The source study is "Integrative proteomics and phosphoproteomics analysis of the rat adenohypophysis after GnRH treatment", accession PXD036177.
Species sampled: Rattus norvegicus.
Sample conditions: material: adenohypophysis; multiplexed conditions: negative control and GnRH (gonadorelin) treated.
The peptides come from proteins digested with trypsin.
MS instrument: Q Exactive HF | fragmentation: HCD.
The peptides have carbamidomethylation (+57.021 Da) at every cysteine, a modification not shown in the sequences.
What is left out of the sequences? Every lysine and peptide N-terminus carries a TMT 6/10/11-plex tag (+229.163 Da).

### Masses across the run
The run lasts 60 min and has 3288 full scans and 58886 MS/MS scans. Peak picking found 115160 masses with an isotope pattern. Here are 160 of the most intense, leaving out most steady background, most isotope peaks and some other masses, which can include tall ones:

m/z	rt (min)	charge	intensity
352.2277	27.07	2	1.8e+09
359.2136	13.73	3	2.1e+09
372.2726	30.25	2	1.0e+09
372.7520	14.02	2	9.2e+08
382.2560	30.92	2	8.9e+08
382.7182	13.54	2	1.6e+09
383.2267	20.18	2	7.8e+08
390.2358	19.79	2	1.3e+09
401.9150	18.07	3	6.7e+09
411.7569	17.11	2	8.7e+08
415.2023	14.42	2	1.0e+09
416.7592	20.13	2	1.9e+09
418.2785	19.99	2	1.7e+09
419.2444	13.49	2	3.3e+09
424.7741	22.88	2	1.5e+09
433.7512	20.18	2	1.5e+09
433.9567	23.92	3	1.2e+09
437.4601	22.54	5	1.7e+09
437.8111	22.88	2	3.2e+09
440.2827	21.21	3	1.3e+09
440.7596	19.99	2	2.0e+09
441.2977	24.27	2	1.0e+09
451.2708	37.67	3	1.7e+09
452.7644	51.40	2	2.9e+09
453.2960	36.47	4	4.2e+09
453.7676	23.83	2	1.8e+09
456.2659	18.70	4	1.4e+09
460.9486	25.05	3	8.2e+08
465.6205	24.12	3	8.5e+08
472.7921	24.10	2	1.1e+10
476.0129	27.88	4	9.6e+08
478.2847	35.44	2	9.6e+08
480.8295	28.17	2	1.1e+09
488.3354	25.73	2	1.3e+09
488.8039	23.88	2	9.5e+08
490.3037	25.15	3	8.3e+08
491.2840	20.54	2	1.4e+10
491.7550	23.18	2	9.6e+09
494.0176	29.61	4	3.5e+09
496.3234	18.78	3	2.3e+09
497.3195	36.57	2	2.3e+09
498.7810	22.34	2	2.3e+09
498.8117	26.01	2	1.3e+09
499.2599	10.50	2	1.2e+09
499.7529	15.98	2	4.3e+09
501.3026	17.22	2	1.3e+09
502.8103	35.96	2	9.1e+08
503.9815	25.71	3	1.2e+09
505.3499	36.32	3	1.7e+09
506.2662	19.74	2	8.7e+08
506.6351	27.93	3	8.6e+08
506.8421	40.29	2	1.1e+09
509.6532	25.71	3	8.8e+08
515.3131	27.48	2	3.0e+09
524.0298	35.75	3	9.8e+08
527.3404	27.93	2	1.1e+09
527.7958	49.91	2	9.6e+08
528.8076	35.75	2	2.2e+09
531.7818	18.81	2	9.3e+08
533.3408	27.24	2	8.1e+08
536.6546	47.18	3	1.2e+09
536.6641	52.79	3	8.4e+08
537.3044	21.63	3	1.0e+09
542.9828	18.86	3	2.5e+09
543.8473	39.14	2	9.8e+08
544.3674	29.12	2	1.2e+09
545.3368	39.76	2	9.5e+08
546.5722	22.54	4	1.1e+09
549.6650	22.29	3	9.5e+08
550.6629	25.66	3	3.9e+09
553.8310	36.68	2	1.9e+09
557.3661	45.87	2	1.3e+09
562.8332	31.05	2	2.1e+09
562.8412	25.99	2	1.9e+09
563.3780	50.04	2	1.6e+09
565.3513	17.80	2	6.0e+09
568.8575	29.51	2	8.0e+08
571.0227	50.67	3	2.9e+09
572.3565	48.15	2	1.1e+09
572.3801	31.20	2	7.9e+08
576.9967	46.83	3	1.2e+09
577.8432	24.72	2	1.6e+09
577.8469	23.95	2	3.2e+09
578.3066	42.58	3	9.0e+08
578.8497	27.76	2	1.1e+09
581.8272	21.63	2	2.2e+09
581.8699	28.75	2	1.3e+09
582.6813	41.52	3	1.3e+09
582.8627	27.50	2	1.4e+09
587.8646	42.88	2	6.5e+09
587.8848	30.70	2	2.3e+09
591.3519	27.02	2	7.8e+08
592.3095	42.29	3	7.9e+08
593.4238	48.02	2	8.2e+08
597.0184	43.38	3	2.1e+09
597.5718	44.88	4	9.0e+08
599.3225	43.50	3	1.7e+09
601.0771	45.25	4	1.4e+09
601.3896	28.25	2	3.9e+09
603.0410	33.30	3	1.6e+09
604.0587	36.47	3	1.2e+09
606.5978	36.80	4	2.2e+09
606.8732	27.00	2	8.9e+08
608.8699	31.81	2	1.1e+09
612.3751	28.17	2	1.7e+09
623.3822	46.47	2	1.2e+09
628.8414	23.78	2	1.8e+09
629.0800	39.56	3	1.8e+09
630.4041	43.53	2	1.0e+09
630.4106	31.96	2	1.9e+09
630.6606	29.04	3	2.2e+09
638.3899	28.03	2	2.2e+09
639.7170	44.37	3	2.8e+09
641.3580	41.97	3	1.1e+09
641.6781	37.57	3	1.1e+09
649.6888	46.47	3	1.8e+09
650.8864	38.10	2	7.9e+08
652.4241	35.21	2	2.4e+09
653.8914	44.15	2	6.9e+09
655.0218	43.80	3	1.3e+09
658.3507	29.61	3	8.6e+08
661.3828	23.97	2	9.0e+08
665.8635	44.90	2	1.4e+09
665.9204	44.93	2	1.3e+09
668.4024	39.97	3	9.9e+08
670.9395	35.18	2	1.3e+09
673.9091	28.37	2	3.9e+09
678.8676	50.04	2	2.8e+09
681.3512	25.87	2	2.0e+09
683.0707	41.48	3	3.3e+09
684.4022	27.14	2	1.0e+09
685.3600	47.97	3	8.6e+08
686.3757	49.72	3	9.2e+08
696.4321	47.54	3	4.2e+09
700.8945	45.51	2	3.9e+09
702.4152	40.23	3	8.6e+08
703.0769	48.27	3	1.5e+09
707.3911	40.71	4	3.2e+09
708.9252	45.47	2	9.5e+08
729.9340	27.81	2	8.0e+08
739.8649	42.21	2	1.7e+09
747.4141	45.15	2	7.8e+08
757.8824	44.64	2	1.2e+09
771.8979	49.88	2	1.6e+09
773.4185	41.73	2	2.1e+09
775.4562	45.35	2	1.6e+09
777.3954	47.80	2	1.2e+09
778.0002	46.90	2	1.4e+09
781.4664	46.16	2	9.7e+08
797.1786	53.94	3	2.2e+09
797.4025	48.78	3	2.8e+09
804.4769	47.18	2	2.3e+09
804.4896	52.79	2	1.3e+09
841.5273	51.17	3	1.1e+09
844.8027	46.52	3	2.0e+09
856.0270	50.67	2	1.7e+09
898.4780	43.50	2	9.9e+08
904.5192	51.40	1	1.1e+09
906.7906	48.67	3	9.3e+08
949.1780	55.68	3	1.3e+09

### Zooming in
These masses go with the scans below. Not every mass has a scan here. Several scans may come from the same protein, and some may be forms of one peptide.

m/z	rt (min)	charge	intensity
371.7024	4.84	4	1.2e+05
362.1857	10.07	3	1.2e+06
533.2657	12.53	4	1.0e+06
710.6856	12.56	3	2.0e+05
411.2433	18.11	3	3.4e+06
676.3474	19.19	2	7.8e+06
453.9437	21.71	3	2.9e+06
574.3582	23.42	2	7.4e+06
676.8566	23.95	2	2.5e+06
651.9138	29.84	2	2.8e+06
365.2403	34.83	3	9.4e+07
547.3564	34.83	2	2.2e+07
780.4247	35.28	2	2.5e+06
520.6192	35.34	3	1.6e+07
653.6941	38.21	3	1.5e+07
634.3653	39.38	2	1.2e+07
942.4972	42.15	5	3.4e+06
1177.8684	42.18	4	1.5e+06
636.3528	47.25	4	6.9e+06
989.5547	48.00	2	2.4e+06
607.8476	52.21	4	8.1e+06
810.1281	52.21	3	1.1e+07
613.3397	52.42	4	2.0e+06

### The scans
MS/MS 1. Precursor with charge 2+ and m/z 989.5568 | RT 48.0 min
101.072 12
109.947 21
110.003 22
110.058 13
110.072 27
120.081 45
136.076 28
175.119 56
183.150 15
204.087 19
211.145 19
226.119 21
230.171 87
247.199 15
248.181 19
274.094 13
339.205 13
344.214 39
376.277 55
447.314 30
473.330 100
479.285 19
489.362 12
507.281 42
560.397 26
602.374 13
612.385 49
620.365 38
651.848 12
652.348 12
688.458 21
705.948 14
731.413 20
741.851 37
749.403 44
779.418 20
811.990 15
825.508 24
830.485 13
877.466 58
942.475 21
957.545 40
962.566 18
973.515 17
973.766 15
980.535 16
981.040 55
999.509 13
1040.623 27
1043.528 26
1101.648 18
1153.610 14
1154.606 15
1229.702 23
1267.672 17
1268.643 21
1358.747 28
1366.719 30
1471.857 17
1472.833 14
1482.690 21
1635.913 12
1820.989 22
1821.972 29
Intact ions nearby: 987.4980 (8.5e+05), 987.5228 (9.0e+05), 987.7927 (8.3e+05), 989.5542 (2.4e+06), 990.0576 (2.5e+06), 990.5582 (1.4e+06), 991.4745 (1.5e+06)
Assigned peaks: 175.119 -> y1, 612.385 -> y6, 825.508 -> y8, 1101.648 -> y10, 1229.702 -> y11, 1358.747 -> y12, 344.214 -> b1, 507.281 -> b2, 620.365 -> b3, 749.403 -> b4, 877.466 -> b5, 1153.610 -> b7, 1267.672 -> b8, 1366.719 -> b9, 973.515 -> b6-NH3, 479.285 -> a2, 980.535 -> prec-H2O++, 981.040 -> prec-NH3++, 339.205 -> int PVAA, 101.072 -> immonium Q, 136.076 -> immonium Y, 230.171 -> whole tag, 1154.606 -> b7 isotope
Suggested sequence: NYLEQIYNVPVAAVR
Conf.: high
Protein: Large ribosomal subunit protein uL23m (Mrpl23, Q63750)

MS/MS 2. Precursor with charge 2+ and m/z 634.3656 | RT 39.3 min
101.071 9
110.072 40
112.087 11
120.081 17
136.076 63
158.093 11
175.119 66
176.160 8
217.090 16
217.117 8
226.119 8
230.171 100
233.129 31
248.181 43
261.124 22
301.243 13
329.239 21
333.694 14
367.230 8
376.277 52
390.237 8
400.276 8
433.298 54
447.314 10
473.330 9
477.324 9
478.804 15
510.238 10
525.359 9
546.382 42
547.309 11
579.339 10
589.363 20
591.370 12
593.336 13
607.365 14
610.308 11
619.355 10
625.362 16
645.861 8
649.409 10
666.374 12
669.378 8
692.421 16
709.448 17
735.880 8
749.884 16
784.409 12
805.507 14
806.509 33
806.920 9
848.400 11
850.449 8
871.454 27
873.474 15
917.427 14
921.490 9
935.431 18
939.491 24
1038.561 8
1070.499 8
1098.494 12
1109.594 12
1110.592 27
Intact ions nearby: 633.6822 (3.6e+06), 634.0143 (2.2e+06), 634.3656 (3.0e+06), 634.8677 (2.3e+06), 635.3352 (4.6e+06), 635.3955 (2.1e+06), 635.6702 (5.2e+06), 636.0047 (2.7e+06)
Assigned peaks: 175.119 -> y1, 939.491 -> y8, 329.239 -> b1, 579.339 -> b3, 692.421 -> b4, 805.507 -> b5, 158.093 -> y1-NH3, 921.490 -> y8-H2O, 301.243 -> a1, 625.362 -> prec-H2O++, 112.087 -> immonium R-NH3, 136.076 -> immonium Y, 230.171 -> whole tag
Suggested sequence: VYSLLSSNR
Conf.: high
Protein: Kelch-like protein 22 (Klhl22, D3ZZC3)

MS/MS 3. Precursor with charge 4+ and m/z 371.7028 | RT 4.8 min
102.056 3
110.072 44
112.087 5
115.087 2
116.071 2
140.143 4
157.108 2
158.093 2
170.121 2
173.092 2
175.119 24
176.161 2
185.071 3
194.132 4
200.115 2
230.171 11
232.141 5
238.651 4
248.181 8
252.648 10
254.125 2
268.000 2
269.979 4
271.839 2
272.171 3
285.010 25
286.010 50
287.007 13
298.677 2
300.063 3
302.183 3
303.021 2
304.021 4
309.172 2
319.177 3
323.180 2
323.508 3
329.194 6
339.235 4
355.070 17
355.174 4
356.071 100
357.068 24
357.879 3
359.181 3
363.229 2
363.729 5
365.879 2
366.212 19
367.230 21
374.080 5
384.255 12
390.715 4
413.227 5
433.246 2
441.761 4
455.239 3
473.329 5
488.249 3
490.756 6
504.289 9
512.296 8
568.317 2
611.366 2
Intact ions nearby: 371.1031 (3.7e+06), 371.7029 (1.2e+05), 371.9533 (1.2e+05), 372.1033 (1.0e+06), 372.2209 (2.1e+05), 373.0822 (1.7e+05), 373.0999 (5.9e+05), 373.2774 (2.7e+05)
Assigned peaks: 175.119 -> y1, 272.171 -> y2, 390.715 -> y7++, 455.239 -> y8++, 490.756 -> y9++, 367.230 -> b1, 504.289 -> b2, 252.648 -> b2++, 157.108 -> y1-H2O, 158.093 -> y1-NH3, 339.235 -> a1, 102.056 -> immonium E, 110.072 -> immonium H, 112.087 -> immonium R-NH3, 230.171 -> whole tag
Suggested sequence: HHAEHSAGRPR
Conf.: high
Protein: Fibronectin (Fn1, P04937)

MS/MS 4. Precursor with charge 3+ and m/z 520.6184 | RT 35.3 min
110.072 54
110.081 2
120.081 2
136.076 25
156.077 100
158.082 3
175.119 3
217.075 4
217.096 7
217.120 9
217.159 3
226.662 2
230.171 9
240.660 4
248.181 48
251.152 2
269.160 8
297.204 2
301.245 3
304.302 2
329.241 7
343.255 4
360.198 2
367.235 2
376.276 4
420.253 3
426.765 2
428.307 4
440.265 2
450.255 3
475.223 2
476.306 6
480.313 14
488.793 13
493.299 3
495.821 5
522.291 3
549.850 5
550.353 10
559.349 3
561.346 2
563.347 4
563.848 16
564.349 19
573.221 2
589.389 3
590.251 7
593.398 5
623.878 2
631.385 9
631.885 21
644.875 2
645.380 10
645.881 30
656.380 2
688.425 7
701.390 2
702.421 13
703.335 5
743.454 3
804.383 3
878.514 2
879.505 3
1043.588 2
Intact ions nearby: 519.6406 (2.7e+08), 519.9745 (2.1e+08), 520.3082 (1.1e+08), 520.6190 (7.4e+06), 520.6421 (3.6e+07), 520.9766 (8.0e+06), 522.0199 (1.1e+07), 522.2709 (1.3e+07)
Assigned peaks: 175.119 -> y1, 360.198 -> y3, 475.223 -> y4, 590.251 -> y5, 703.335 -> y6, 804.383 -> y7, 343.255 -> b1, 480.313 -> b2, 240.660 -> b2++, 593.398 -> b3, 297.204 -> b3++, 573.221 -> y5-NH3, 420.253 -> b5-H2O++, 110.072 -> immonium H, 136.076 -> immonium Y, 230.171 -> whole tag
Suggested sequence: IHLYTLN[Deamidated]DNAR
Conf.: fairly high
Protein: Fibronectin (Fn1, P04937)

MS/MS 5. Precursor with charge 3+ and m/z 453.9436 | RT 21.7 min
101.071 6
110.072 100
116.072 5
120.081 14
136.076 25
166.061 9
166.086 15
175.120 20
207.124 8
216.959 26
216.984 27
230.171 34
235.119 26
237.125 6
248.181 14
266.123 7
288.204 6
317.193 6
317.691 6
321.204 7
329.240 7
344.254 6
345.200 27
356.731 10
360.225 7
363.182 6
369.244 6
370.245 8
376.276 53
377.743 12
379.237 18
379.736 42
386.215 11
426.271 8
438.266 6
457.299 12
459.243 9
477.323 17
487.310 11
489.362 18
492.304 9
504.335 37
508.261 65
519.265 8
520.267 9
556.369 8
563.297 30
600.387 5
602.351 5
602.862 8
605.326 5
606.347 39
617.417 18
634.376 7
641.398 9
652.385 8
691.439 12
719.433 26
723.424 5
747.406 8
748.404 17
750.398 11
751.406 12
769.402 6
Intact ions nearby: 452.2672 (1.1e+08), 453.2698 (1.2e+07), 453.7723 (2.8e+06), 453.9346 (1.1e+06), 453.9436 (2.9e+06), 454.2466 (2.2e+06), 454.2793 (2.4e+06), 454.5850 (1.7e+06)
Assigned peaks: 376.276 -> y1, 504.335 -> y2, 641.398 -> y3, 321.204 -> y3++, 377.743 -> y4++, 329.240 -> b1, 492.304 -> b2, 606.347 -> b3, 719.433 -> b4, 487.310 -> y2-NH3, 691.439 -> a4, 101.071 -> immonium Q, 110.072 -> immonium H, 136.076 -> immonium Y, 230.171 -> whole tag
Suggested sequence: VYNLHQK
Conf.: high
Protein: Autophagy-related protein 9A (Atg9a, Q5FWU3)

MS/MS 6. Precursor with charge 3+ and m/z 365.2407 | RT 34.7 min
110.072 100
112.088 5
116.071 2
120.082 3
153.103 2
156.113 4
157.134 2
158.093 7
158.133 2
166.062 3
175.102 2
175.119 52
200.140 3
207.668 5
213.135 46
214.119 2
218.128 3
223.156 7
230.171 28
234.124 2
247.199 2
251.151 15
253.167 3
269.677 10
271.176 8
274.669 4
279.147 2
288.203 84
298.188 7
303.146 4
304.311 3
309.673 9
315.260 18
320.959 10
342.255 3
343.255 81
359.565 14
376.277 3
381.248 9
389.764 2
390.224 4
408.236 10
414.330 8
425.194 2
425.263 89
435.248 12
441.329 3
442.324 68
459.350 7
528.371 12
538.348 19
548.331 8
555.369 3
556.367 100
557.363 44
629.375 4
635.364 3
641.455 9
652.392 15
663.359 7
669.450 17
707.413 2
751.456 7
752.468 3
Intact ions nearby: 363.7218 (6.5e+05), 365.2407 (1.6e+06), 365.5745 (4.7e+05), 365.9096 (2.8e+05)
Assigned peaks: 175.119 -> y1, 288.203 -> y2, 425.263 -> y3, 213.135 -> y3++, 538.348 -> y4, 269.677 -> y4++, 652.392 -> y5, 751.456 -> y6, 343.255 -> b1, 442.324 -> b2, 556.367 -> b3, 669.450 -> b4, 158.093 -> y1-NH3, 271.176 -> y2-NH3, 408.236 -> y3-NH3, 635.364 -> y5-NH3, 315.260 -> a1, 414.330 -> a2, 528.371 -> a3, 641.455 -> a4, 359.565 -> prec-NH3+++, 214.119 -> int VN, 223.156 -> int LH-CO, 251.151 -> int LH, 110.072 -> immonium H, 112.088 -> immonium R-NH3, 230.171 -> whole tag
Suggested sequence: LVNLHLR
Conf.: high
Protein: Rho family-interacting cell polarization regulator 2 (Ripor2, Q7TP54) (or a close relative)

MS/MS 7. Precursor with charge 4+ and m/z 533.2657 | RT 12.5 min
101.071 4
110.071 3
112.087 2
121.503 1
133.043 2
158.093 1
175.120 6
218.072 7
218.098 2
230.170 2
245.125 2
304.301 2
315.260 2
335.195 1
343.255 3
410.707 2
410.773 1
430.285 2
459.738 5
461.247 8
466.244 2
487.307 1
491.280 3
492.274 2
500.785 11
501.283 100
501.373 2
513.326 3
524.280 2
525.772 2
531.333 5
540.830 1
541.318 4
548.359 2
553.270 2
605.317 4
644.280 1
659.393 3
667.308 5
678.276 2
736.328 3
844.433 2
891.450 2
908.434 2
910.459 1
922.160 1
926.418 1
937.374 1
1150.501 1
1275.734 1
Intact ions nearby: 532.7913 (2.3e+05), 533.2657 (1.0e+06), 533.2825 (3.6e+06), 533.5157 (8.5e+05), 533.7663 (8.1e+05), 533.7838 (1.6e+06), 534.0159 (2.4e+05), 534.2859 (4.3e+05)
Assigned peaks: 175.120 -> y1, 553.270 -> y4, 667.308 -> y5, 926.418 -> y7, 1150.501 -> y9, 644.280 -> y10++, 736.328 -> y12++, 343.255 -> b1, 430.285 -> b2, 531.333 -> b3, 659.393 -> b4, 158.093 -> y1-NH3, 513.326 -> b3-H2O, 525.772 -> b8-NH3++, 315.260 -> a1, 101.071 -> immonium Q, 110.071 -> immonium H, 112.087 -> immonium R-NH3, 133.043 -> immonium C(cam), 230.170 -> whole tag
Suggested sequence: LSTQPSHSHCVNNTYR
Conf.: high
Protein: Kelch-like protein 22 (Klhl22, D3ZZC3)

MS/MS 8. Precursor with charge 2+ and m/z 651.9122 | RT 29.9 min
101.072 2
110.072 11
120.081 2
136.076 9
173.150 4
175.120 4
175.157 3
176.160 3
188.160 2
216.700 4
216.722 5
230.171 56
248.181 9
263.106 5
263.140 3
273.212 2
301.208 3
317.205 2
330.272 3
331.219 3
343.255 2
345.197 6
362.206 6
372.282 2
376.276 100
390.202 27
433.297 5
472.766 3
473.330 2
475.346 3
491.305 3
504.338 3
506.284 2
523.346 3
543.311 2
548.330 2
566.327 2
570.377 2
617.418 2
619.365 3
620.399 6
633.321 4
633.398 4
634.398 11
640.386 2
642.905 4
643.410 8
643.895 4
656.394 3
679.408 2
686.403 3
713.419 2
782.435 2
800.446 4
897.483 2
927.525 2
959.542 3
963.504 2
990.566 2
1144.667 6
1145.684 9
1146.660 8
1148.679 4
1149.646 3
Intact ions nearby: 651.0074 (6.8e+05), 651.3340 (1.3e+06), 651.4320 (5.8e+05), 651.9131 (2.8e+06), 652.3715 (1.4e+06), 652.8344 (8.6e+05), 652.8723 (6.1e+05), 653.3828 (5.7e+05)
Assigned peaks: 376.276 -> y1, 504.338 -> y2, 617.418 -> y3, 331.219 -> b1, 686.403 -> b4, 642.905 -> prec-H2O++, 101.072 -> immonium Q, 230.171 -> whole tag
Suggested sequence: TNLQLQK
Conf.: fairly high
Protein: Rho family-interacting cell polarization regulator 2 (Ripor2, Q7TP54)

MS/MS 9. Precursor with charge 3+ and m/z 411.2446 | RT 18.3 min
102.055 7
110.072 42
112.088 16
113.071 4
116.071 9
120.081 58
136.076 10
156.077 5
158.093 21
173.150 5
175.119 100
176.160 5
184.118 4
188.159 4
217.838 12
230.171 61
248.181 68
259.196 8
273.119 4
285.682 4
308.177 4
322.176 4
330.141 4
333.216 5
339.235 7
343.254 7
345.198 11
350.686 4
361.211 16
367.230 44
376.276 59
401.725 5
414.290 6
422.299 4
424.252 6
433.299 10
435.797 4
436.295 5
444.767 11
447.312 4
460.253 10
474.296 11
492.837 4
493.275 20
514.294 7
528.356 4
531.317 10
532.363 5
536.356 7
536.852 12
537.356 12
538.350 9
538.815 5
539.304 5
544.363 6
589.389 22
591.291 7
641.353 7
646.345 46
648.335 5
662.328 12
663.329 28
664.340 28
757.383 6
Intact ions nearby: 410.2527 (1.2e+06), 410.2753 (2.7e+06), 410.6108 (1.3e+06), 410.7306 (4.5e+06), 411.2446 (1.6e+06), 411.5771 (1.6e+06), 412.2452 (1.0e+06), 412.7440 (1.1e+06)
Assigned peaks: 376.276 -> y1, 532.363 -> y3, 589.389 -> y4, 367.230 -> b1, 184.118 -> b1++, 514.294 -> b2, 322.176 -> b3++, 350.686 -> b4++, 757.383 -> b5, 424.252 -> y6-H2O++, 339.235 -> a1, 102.055 -> immonium E, 110.072 -> immonium H, 120.081 -> immonium F, 230.171 -> whole tag
Suggested sequence: HFEGGVK
Conf.: high
Protein: Similar to RIKEN cDNA 4922503N01 (Predicted), isoform CRA_a (Ttc39a, A6JYY5)

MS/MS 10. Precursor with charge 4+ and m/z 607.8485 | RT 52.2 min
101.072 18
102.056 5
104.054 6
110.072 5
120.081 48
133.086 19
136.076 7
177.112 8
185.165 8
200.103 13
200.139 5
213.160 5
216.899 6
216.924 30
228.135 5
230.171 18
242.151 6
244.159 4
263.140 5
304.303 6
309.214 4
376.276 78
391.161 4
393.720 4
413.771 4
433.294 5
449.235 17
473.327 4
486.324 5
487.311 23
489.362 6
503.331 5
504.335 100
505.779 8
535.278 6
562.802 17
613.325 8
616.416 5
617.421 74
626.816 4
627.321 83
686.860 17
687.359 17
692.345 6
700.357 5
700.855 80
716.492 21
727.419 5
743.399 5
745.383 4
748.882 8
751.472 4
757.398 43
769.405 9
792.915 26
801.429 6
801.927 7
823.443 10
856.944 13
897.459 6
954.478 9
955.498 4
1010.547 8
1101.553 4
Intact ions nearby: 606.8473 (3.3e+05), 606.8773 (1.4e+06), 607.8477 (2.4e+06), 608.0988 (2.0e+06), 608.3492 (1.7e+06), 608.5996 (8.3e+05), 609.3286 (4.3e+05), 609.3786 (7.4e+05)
Assigned peaks: 376.276 -> y1, 504.335 -> y2, 617.421 -> y3, 309.214 -> y3++, 716.492 -> y4, 769.405 -> b5, 897.459 -> b6, 449.235 -> b6++, 1010.547 -> b7, 505.779 -> b7++, 562.802 -> b8++, 627.321 -> b9++, 700.855 -> b10++, 757.398 -> b11++, 792.915 -> b12++, 856.944 -> b13++, 486.324 -> y2-H2O, 487.311 -> y2-NH3, 244.159 -> y2-NH3++, 692.345 -> b10-NH3++, 748.882 -> b11-NH3++, 185.165 -> int VL-CO, 200.103 -> int AQ, 200.139 -> int LN-CO, 213.160 -> int VL, 228.135 -> int LN, 242.151 -> int QL, 391.161 -> int NEF, 101.072 -> immonium Q, 102.056 -> immonium E, 110.072 -> immonium H, 120.081 -> immonium F, 230.171 -> whole tag
Suggested sequence: DLSSHQLNEFLAQVLQK
Conf.: high
Protein: Leukotriene A-4 hydrolase (Lta4h, P30349)

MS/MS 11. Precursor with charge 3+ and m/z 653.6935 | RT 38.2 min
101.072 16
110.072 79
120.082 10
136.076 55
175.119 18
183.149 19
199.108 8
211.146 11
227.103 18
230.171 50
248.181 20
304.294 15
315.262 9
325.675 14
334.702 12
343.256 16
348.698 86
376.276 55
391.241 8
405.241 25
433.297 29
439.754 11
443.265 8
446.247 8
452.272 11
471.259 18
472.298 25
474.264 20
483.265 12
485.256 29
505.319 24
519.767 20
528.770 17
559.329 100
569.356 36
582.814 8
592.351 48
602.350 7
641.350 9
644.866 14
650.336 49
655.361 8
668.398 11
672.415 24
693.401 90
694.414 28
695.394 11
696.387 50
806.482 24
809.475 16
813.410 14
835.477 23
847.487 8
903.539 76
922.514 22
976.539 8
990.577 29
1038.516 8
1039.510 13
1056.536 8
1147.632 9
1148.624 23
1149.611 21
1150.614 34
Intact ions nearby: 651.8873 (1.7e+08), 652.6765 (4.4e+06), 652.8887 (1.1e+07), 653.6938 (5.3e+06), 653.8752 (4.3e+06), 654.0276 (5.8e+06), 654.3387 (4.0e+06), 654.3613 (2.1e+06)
Assigned peaks: 376.276 -> y1, 505.319 -> y2, 592.351 -> y3, 693.401 -> y4, 806.482 -> y5, 903.539 -> y6, 452.272 -> y6++, 990.577 -> y7, 446.247 -> b2, 559.329 -> b3, 696.387 -> b4, 348.698 -> b4++, 809.475 -> b5, 405.241 -> b5++, 485.256 -> b6++, 1056.536 -> b7, 528.770 -> b7++, 443.265 -> y6-H2O++, 1038.516 -> b7-H2O, 519.767 -> b7-H2O++, 668.398 -> a4, 183.149 -> int PL-CO, 211.146 -> int PL, 110.072 -> immonium H, 230.171 -> whole tag
Suggested sequence: DTLHLCSPLTSEK
Conf.: high
Protein: Lysosomal Pro-X carboxypeptidase (Prcp, D4AA31)

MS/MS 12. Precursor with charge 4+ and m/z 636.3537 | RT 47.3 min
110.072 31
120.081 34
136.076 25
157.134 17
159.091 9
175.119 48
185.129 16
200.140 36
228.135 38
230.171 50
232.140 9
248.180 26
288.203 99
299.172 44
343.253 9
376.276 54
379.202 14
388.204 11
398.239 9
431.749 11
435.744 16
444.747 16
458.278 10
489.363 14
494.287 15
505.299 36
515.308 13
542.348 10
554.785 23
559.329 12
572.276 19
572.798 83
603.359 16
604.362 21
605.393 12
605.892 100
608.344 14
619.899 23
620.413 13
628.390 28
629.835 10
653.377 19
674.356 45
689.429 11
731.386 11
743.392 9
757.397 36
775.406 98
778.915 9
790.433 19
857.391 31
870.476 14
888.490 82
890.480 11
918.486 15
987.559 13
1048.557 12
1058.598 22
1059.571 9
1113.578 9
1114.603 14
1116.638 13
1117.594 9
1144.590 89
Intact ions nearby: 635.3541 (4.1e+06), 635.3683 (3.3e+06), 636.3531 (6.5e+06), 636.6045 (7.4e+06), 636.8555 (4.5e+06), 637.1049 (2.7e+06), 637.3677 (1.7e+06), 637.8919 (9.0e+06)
Assigned peaks: 175.119 -> y1, 288.203 -> y2, 653.377 -> y5, 790.433 -> y6, 918.486 -> y8, 1144.590 -> y10, 572.798 -> y10++, 458.278 -> b2, 559.329 -> b3, 674.356 -> b4, 775.406 -> b5, 888.490 -> b6, 987.559 -> b7, 1058.598 -> b8, 757.397 -> b5-H2O, 870.476 -> b6-H2O, 157.134 -> int AI-CO, 185.129 -> int AI, 200.140 -> int IN-CO, 228.135 -> int IN, 299.172 -> int AIN, 398.239 -> int VAIN, 110.072 -> immonium H, 230.171 -> whole tag
Suggested sequence: DITDTLVAINIPEGAHHLDLR
Conf.: high
Protein: Lysosomal Pro-X carboxypeptidase (Prcp, D4AA31)

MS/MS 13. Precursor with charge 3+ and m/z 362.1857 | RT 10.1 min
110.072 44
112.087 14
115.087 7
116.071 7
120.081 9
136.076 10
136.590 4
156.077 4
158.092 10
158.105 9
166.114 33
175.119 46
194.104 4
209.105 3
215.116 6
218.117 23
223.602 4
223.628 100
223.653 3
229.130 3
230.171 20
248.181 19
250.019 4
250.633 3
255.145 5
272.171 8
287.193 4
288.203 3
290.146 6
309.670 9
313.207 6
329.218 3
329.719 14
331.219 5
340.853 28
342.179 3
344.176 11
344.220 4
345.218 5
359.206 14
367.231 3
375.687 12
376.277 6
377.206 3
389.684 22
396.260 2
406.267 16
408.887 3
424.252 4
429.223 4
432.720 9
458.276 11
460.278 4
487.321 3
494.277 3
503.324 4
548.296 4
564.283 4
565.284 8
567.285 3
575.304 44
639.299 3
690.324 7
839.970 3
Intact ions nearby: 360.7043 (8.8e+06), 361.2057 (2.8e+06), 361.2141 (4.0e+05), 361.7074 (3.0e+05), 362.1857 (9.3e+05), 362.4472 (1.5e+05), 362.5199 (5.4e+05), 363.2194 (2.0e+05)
Assigned peaks: none
Suggested sequence: no peptide assigned

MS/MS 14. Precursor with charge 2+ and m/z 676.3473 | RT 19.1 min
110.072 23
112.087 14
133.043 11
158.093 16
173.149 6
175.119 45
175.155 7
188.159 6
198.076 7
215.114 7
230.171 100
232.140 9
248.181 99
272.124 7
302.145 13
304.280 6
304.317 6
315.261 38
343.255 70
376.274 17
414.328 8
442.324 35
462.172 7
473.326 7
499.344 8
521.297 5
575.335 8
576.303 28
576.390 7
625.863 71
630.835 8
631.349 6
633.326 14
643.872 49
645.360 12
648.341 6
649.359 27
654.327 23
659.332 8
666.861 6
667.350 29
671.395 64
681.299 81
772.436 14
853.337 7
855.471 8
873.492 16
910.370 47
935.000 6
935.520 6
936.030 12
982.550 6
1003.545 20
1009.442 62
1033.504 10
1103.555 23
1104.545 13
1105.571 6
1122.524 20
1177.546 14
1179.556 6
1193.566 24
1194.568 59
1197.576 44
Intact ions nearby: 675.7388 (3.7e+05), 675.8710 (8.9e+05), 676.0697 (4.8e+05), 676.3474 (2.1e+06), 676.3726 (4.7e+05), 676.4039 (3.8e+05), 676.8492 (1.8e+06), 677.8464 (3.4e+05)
Assigned peaks: 175.119 -> y1, 232.140 -> y2, 681.299 -> y6, 853.337 -> y8, 910.370 -> y9, 1009.442 -> y10, 343.255 -> b1, 442.324 -> b2, 499.344 -> b3, 671.395 -> b5, 772.436 -> b6, 873.492 -> b7, 158.093 -> y1-NH3, 215.114 -> y2-NH3, 302.145 -> y3-NH3, 462.172 -> y4-NH3, 855.471 -> b7-H2O, 315.261 -> a1, 414.328 -> a2, 667.350 -> prec-H2O++, 112.087 -> immonium R-NH3, 133.043 -> immonium C(cam), 230.171 -> whole tag
Suggested sequence: LVGGDTTCSGR
Conf.: high
Protein: Cd5 molecule-like (Cd5l, A6J603)

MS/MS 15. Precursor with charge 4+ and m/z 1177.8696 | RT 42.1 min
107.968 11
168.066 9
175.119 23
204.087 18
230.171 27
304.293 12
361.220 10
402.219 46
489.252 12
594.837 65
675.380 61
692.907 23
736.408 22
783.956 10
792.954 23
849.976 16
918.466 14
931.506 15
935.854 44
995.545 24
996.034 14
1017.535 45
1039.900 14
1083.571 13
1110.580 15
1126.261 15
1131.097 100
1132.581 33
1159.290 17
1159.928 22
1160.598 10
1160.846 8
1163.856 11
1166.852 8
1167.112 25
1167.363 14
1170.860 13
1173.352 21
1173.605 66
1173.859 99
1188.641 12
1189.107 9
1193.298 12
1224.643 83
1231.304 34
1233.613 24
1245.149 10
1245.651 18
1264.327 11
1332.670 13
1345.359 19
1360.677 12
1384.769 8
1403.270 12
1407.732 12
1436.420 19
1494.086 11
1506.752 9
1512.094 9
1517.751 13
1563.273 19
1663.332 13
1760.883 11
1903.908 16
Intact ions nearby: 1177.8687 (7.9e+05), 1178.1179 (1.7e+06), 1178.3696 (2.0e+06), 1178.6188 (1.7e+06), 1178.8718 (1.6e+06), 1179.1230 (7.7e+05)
Assigned peaks: 175.119 -> y1, 361.220 -> y3, 675.380 -> y6, 918.466 -> y8, 1017.535 -> y9, 1132.581 -> y10, 1233.613 -> y11, 1332.670 -> y12, 1903.908 -> y17, 1131.097 -> y18++, 1245.149 -> y20++, 1760.883 -> y29++, 1436.420 -> y35+++, 402.219 -> b2, 489.252 -> b3, 1188.641 -> b8, 594.837 -> b8++, 1384.769 -> b10, 692.907 -> b10++, 736.408 -> b11++, 792.954 -> b12++, 849.976 -> b13++, 931.506 -> b14++, 995.545 -> b15++, 1110.580 -> b17++, 1167.112 -> b18++, 1224.643 -> b19++, 1403.270 -> b20++, 935.854 -> b20+++, 1039.900 -> b23+++, 1083.571 -> b24+++, 1126.261 -> b25+++, 1159.290 -> b26+++, 1231.304 -> b28+++, 1264.327 -> b29+++, 1345.359 -> b31+++, 1512.094 -> b36+++, 783.956 -> b12-H2O++, 1173.352 -> prec-H2O++++, 1173.605 -> prec-NH3++++, 230.171 -> whole tag, 1173.859 -> prec-NH3++++ isotope, 1245.651 -> y20++ isotope
Suggested sequence: GDSPASSKPVSINYQTEIDKPSQMQVTDVQDNSISVR
Conf.: high
Protein: Fibronectin (Fn1, P04937)

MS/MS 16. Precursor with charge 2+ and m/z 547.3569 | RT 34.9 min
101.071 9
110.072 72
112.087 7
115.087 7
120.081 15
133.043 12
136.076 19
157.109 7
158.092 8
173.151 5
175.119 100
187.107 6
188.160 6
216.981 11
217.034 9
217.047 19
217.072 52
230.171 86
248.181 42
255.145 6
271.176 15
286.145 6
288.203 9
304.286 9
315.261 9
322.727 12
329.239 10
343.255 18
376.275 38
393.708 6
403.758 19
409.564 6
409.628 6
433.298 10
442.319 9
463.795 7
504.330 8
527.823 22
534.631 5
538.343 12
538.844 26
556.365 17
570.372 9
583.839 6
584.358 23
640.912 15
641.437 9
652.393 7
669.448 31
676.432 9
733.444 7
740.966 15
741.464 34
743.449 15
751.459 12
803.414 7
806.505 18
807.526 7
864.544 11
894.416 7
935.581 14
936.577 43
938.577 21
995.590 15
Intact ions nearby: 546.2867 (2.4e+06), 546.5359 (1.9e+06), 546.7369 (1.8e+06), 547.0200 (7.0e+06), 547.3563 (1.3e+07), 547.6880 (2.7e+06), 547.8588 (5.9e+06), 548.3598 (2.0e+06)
Same neutral mass as scan 6, at another charge and at about the same time. The peaks in common include that scan's b2, b3, b4, y1, y2, y4, y5 and y6.
Assigned peaks: 175.119 -> y1, 288.203 -> y2, 538.343 -> y4, 652.393 -> y5, 751.459 -> y6, 343.255 -> b1, 442.319 -> b2, 556.365 -> b3, 669.448 -> b4, 806.505 -> b5, 403.758 -> b5++, 157.109 -> y1-H2O, 158.092 -> y1-NH3, 271.176 -> y2-NH3, 315.261 -> a1, 538.844 -> prec-NH3++, 110.072 -> immonium H, 112.087 -> immonium R-NH3, 230.171 -> whole tag
Suggested sequence: LVNLHLR
Conf.: high
Protein: Rho family-interacting cell polarization regulator 2 (Ripor2, Q7TP54) (or a close relative)

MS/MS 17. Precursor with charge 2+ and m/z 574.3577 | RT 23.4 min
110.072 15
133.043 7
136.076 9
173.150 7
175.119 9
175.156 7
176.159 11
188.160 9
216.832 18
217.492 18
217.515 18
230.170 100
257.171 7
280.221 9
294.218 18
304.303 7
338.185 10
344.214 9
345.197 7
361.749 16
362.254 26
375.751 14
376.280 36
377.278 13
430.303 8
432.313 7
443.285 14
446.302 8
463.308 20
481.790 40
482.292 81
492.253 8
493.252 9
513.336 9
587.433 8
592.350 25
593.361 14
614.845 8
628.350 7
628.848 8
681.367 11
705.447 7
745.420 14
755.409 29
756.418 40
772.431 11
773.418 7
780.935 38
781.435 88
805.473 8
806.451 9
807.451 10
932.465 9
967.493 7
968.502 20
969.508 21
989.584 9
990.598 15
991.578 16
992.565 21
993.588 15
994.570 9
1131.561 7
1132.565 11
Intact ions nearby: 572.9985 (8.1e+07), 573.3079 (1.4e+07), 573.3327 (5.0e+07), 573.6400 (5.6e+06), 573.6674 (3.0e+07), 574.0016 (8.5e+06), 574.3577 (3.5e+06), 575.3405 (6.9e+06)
Assigned peaks: none
Suggested sequence: unidentified

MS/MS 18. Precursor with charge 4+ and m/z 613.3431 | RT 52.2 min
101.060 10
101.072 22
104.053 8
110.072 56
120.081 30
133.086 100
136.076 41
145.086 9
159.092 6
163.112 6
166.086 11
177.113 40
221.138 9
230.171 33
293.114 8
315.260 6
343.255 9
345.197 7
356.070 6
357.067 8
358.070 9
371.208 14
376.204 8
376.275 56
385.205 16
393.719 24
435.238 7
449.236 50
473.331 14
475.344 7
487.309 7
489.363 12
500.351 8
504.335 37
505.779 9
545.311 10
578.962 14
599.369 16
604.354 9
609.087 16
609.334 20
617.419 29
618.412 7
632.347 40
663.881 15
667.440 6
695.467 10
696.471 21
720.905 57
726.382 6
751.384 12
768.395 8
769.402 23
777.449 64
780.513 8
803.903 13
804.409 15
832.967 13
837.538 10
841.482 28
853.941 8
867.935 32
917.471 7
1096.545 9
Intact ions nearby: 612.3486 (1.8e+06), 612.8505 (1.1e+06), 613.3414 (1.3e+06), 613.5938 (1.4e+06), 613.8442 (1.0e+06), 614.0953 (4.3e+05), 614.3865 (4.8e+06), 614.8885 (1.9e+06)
Relative to scan 10, the neutral mass is about 21.98 Da heavier. The peaks in common include that scan's b5, b6++, b7++, y1, y2 and y3. Moved by the same mass, divided by the ion's charge: scan 10's b11++ to 768.395, b12++ to 803.903, b13++ to 867.935.
Assigned peaks: 376.275 -> y1, 504.335 -> y2, 617.419 -> y3, 663.881 -> y9++, 720.905 -> y10++, 777.449 -> y11++, 841.482 -> y12++, 345.197 -> b1, 545.311 -> b3, 632.347 -> b4, 769.402 -> b5, 385.205 -> b5++, 449.236 -> b6++, 505.779 -> b7++, 768.395 -> b11++, 803.903 -> b12++, 867.935 -> b13++, 917.471 -> b14++, 487.309 -> y2-NH3, 832.967 -> y12-NH3++, 751.384 -> b5-H2O, 376.204 -> b5-H2O++, 604.354 -> a4, 609.087 -> prec-NH3++++, 101.072 -> immonium Q, 110.072 -> immonium H, 120.081 -> immonium F, 230.171 -> whole tag, 609.334 -> prec-NH3++++ isotope, 804.409 -> b12++ isotope
Suggested sequence: DLSSHQLNEFLAQVLQK + a sodium ion in place of a proton (+21.982 Da) (site open)
Conf.: fairly high
Protein: Leukotriene A-4 hydrolase (Lta4h, P30349)

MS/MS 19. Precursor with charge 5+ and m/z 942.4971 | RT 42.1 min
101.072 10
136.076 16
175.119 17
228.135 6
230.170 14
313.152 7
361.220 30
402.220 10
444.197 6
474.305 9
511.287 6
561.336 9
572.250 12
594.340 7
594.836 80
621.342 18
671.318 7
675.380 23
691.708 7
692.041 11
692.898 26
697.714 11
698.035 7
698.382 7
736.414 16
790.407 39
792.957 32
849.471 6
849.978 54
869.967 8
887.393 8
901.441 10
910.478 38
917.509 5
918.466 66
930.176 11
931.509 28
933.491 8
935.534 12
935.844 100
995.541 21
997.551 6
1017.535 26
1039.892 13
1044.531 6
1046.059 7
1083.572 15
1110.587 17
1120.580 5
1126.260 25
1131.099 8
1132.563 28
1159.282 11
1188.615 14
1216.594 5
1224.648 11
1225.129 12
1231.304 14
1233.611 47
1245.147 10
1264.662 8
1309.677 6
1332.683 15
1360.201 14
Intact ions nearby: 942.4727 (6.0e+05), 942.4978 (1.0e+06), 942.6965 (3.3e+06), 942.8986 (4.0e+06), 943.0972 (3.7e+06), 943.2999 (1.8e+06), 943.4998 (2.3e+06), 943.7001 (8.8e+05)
Same neutral mass as scan 15, in a different charge state and at about the same time. Recurring here: that scan's y6, y8, y9, y10, y11, y12, y18++ and y20++.
Assigned peaks: 175.119 -> y1, 361.220 -> y3, 474.305 -> y4, 561.336 -> y5, 675.380 -> y6, 790.407 -> y7, 918.466 -> y8, 1017.535 -> y9, 1132.563 -> y10, 1233.611 -> y11, 1332.683 -> y12, 1131.099 -> y18++, 1188.615 -> y19++, 1245.147 -> y20++, 1309.677 -> y21++, 1360.201 -> y22++, 402.220 -> b2, 594.836 -> b8++, 692.898 -> b10++, 736.414 -> b11++, 792.957 -> b12++, 849.978 -> b13++, 931.509 -> b14++, 995.541 -> b15++, 1046.059 -> b16++, 1110.587 -> b17++, 1224.648 -> b19++, 935.844 -> b20+++, 1039.892 -> b23+++, 1083.572 -> b24+++, 1126.260 -> b25+++, 1159.282 -> b26+++, 1231.304 -> b28+++, 901.441 -> y8-NH3, 1216.594 -> y11-NH3, 228.135 -> int IN, 313.152 -> int PSQ, 511.287 -> int PVSIN, 572.250 -> int PSQMQ, 671.318 -> int PSQMQV, 101.072 -> immonium Q, 136.076 -> immonium Y, 230.170 -> whole tag
Suggested sequence: GDSPASSKPVSINYQTEIDKPSQMQVTDVQDNSISVR
Conf.: high
Protein: Fibronectin (Fn1, P04937)

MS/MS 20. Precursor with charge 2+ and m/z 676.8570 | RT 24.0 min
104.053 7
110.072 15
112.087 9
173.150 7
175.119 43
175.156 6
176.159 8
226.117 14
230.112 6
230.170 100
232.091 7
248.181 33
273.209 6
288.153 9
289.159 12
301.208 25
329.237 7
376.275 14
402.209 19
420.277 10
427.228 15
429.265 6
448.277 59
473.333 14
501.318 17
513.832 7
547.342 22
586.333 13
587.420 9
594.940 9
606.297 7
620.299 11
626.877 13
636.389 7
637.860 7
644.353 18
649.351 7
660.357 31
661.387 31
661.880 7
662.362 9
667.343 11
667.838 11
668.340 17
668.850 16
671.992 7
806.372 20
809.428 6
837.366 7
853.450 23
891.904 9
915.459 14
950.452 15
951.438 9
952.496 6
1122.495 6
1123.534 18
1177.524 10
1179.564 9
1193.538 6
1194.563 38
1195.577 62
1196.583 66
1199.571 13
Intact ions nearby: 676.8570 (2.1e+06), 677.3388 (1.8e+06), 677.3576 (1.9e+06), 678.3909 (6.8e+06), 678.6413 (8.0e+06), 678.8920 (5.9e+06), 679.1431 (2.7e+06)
Assigned peaks: 376.275 -> y1, 547.342 -> y3, 662.362 -> y4, 809.428 -> y5, 806.372 -> b5, 644.353 -> y4-H2O, 951.438 -> y6-H2O, 667.838 -> prec-H2O++, 668.340 -> prec-NH3++, 230.170 -> whole tag
Suggested sequence: PGCFDNGK
Conf.: medium
Protein: Fibronectin (Fn1, P04937), if the peptide is right

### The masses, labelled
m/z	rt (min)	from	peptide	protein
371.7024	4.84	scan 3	HHAEHSAGRPR	Fn1
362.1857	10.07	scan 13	not assigned	-
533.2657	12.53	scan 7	LSTQPSHSHCVNNTYR	Klhl22
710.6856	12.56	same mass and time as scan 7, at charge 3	LSTQPSHSHCVNNTYR	Klhl22
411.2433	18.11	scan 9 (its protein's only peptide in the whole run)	HFEGGVK	Ttc39a (rests on one peptide)
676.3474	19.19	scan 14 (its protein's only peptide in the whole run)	LVGGDTTCSGR	Cd5l (rests on one peptide)
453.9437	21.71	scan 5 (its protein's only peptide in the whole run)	VYNLHQK	Atg9a (rests on one peptide)
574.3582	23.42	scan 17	not assigned	-
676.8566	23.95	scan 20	PGCFDNGK (uncertain)	Fn1, if the peptide is right
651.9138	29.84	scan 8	TNLQLQK	Ripor2
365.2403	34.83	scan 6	LVNLHLR	Ripor2 (or a close relative)
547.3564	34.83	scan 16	LVNLHLR	Ripor2 (or a close relative)
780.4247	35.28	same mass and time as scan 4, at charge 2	IHLYTLN[Deamidated]DNAR	Fn1
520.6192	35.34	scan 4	IHLYTLN[Deamidated]DNAR	Fn1
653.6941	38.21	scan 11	DTLHLCSPLTSEK	Prcp
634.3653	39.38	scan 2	VYSLLSSNR	Klhl22
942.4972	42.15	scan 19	GDSPASSKPVSINYQTEIDKPSQMQVTDVQDNSISVR	Fn1
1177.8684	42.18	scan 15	GDSPASSKPVSINYQTEIDKPSQMQVTDVQDNSISVR	Fn1
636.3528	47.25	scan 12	DITDTLVAINIPEGAHHLDLR	Prcp
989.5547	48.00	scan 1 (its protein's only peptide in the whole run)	NYLEQIYNVPVAAVR	Mrpl23 (rests on one peptide)
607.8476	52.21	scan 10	DLSSHQLNEFLAQVLQK	Lta4h
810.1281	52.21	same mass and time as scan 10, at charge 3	DLSSHQLNEFLAQVLQK	Lta4h
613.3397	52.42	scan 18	DLSSHQLNEFLAQVLQK plus a sodium ion in place of a proton (+21.982 Da), site not determined	Lta4h

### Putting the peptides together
- Scans 2 and 7: 2 peptides of Kelch-like protein 22 (Klhl22, D3ZZC3). These scans cover residues 13-28 and 196-204 of its 634 residues.
- Scans 3, 4, 15 and 19: 3 peptides of Fibronectin (Fn1, P04937). These scans cover residues 1482-1492, 1615-1651 and 1971-1981 of its 2477 residues. Scan 20 may belong here too.
- Scans 6, 8 and 16: 2 peptides of Rho family-interacting cell polarization regulator 2 (Ripor2, Q7TP54). These scans cover residues 1097-1103 and 1170-1176 of its 1310 residues. 1 of the peptides could also come from a close relative.
- Scans 11 and 12: 2 peptides of Lysosomal Pro-X carboxypeptidase (Prcp, D4AA31). These scans cover residues 256-268 and 437-457 of its 493 residues.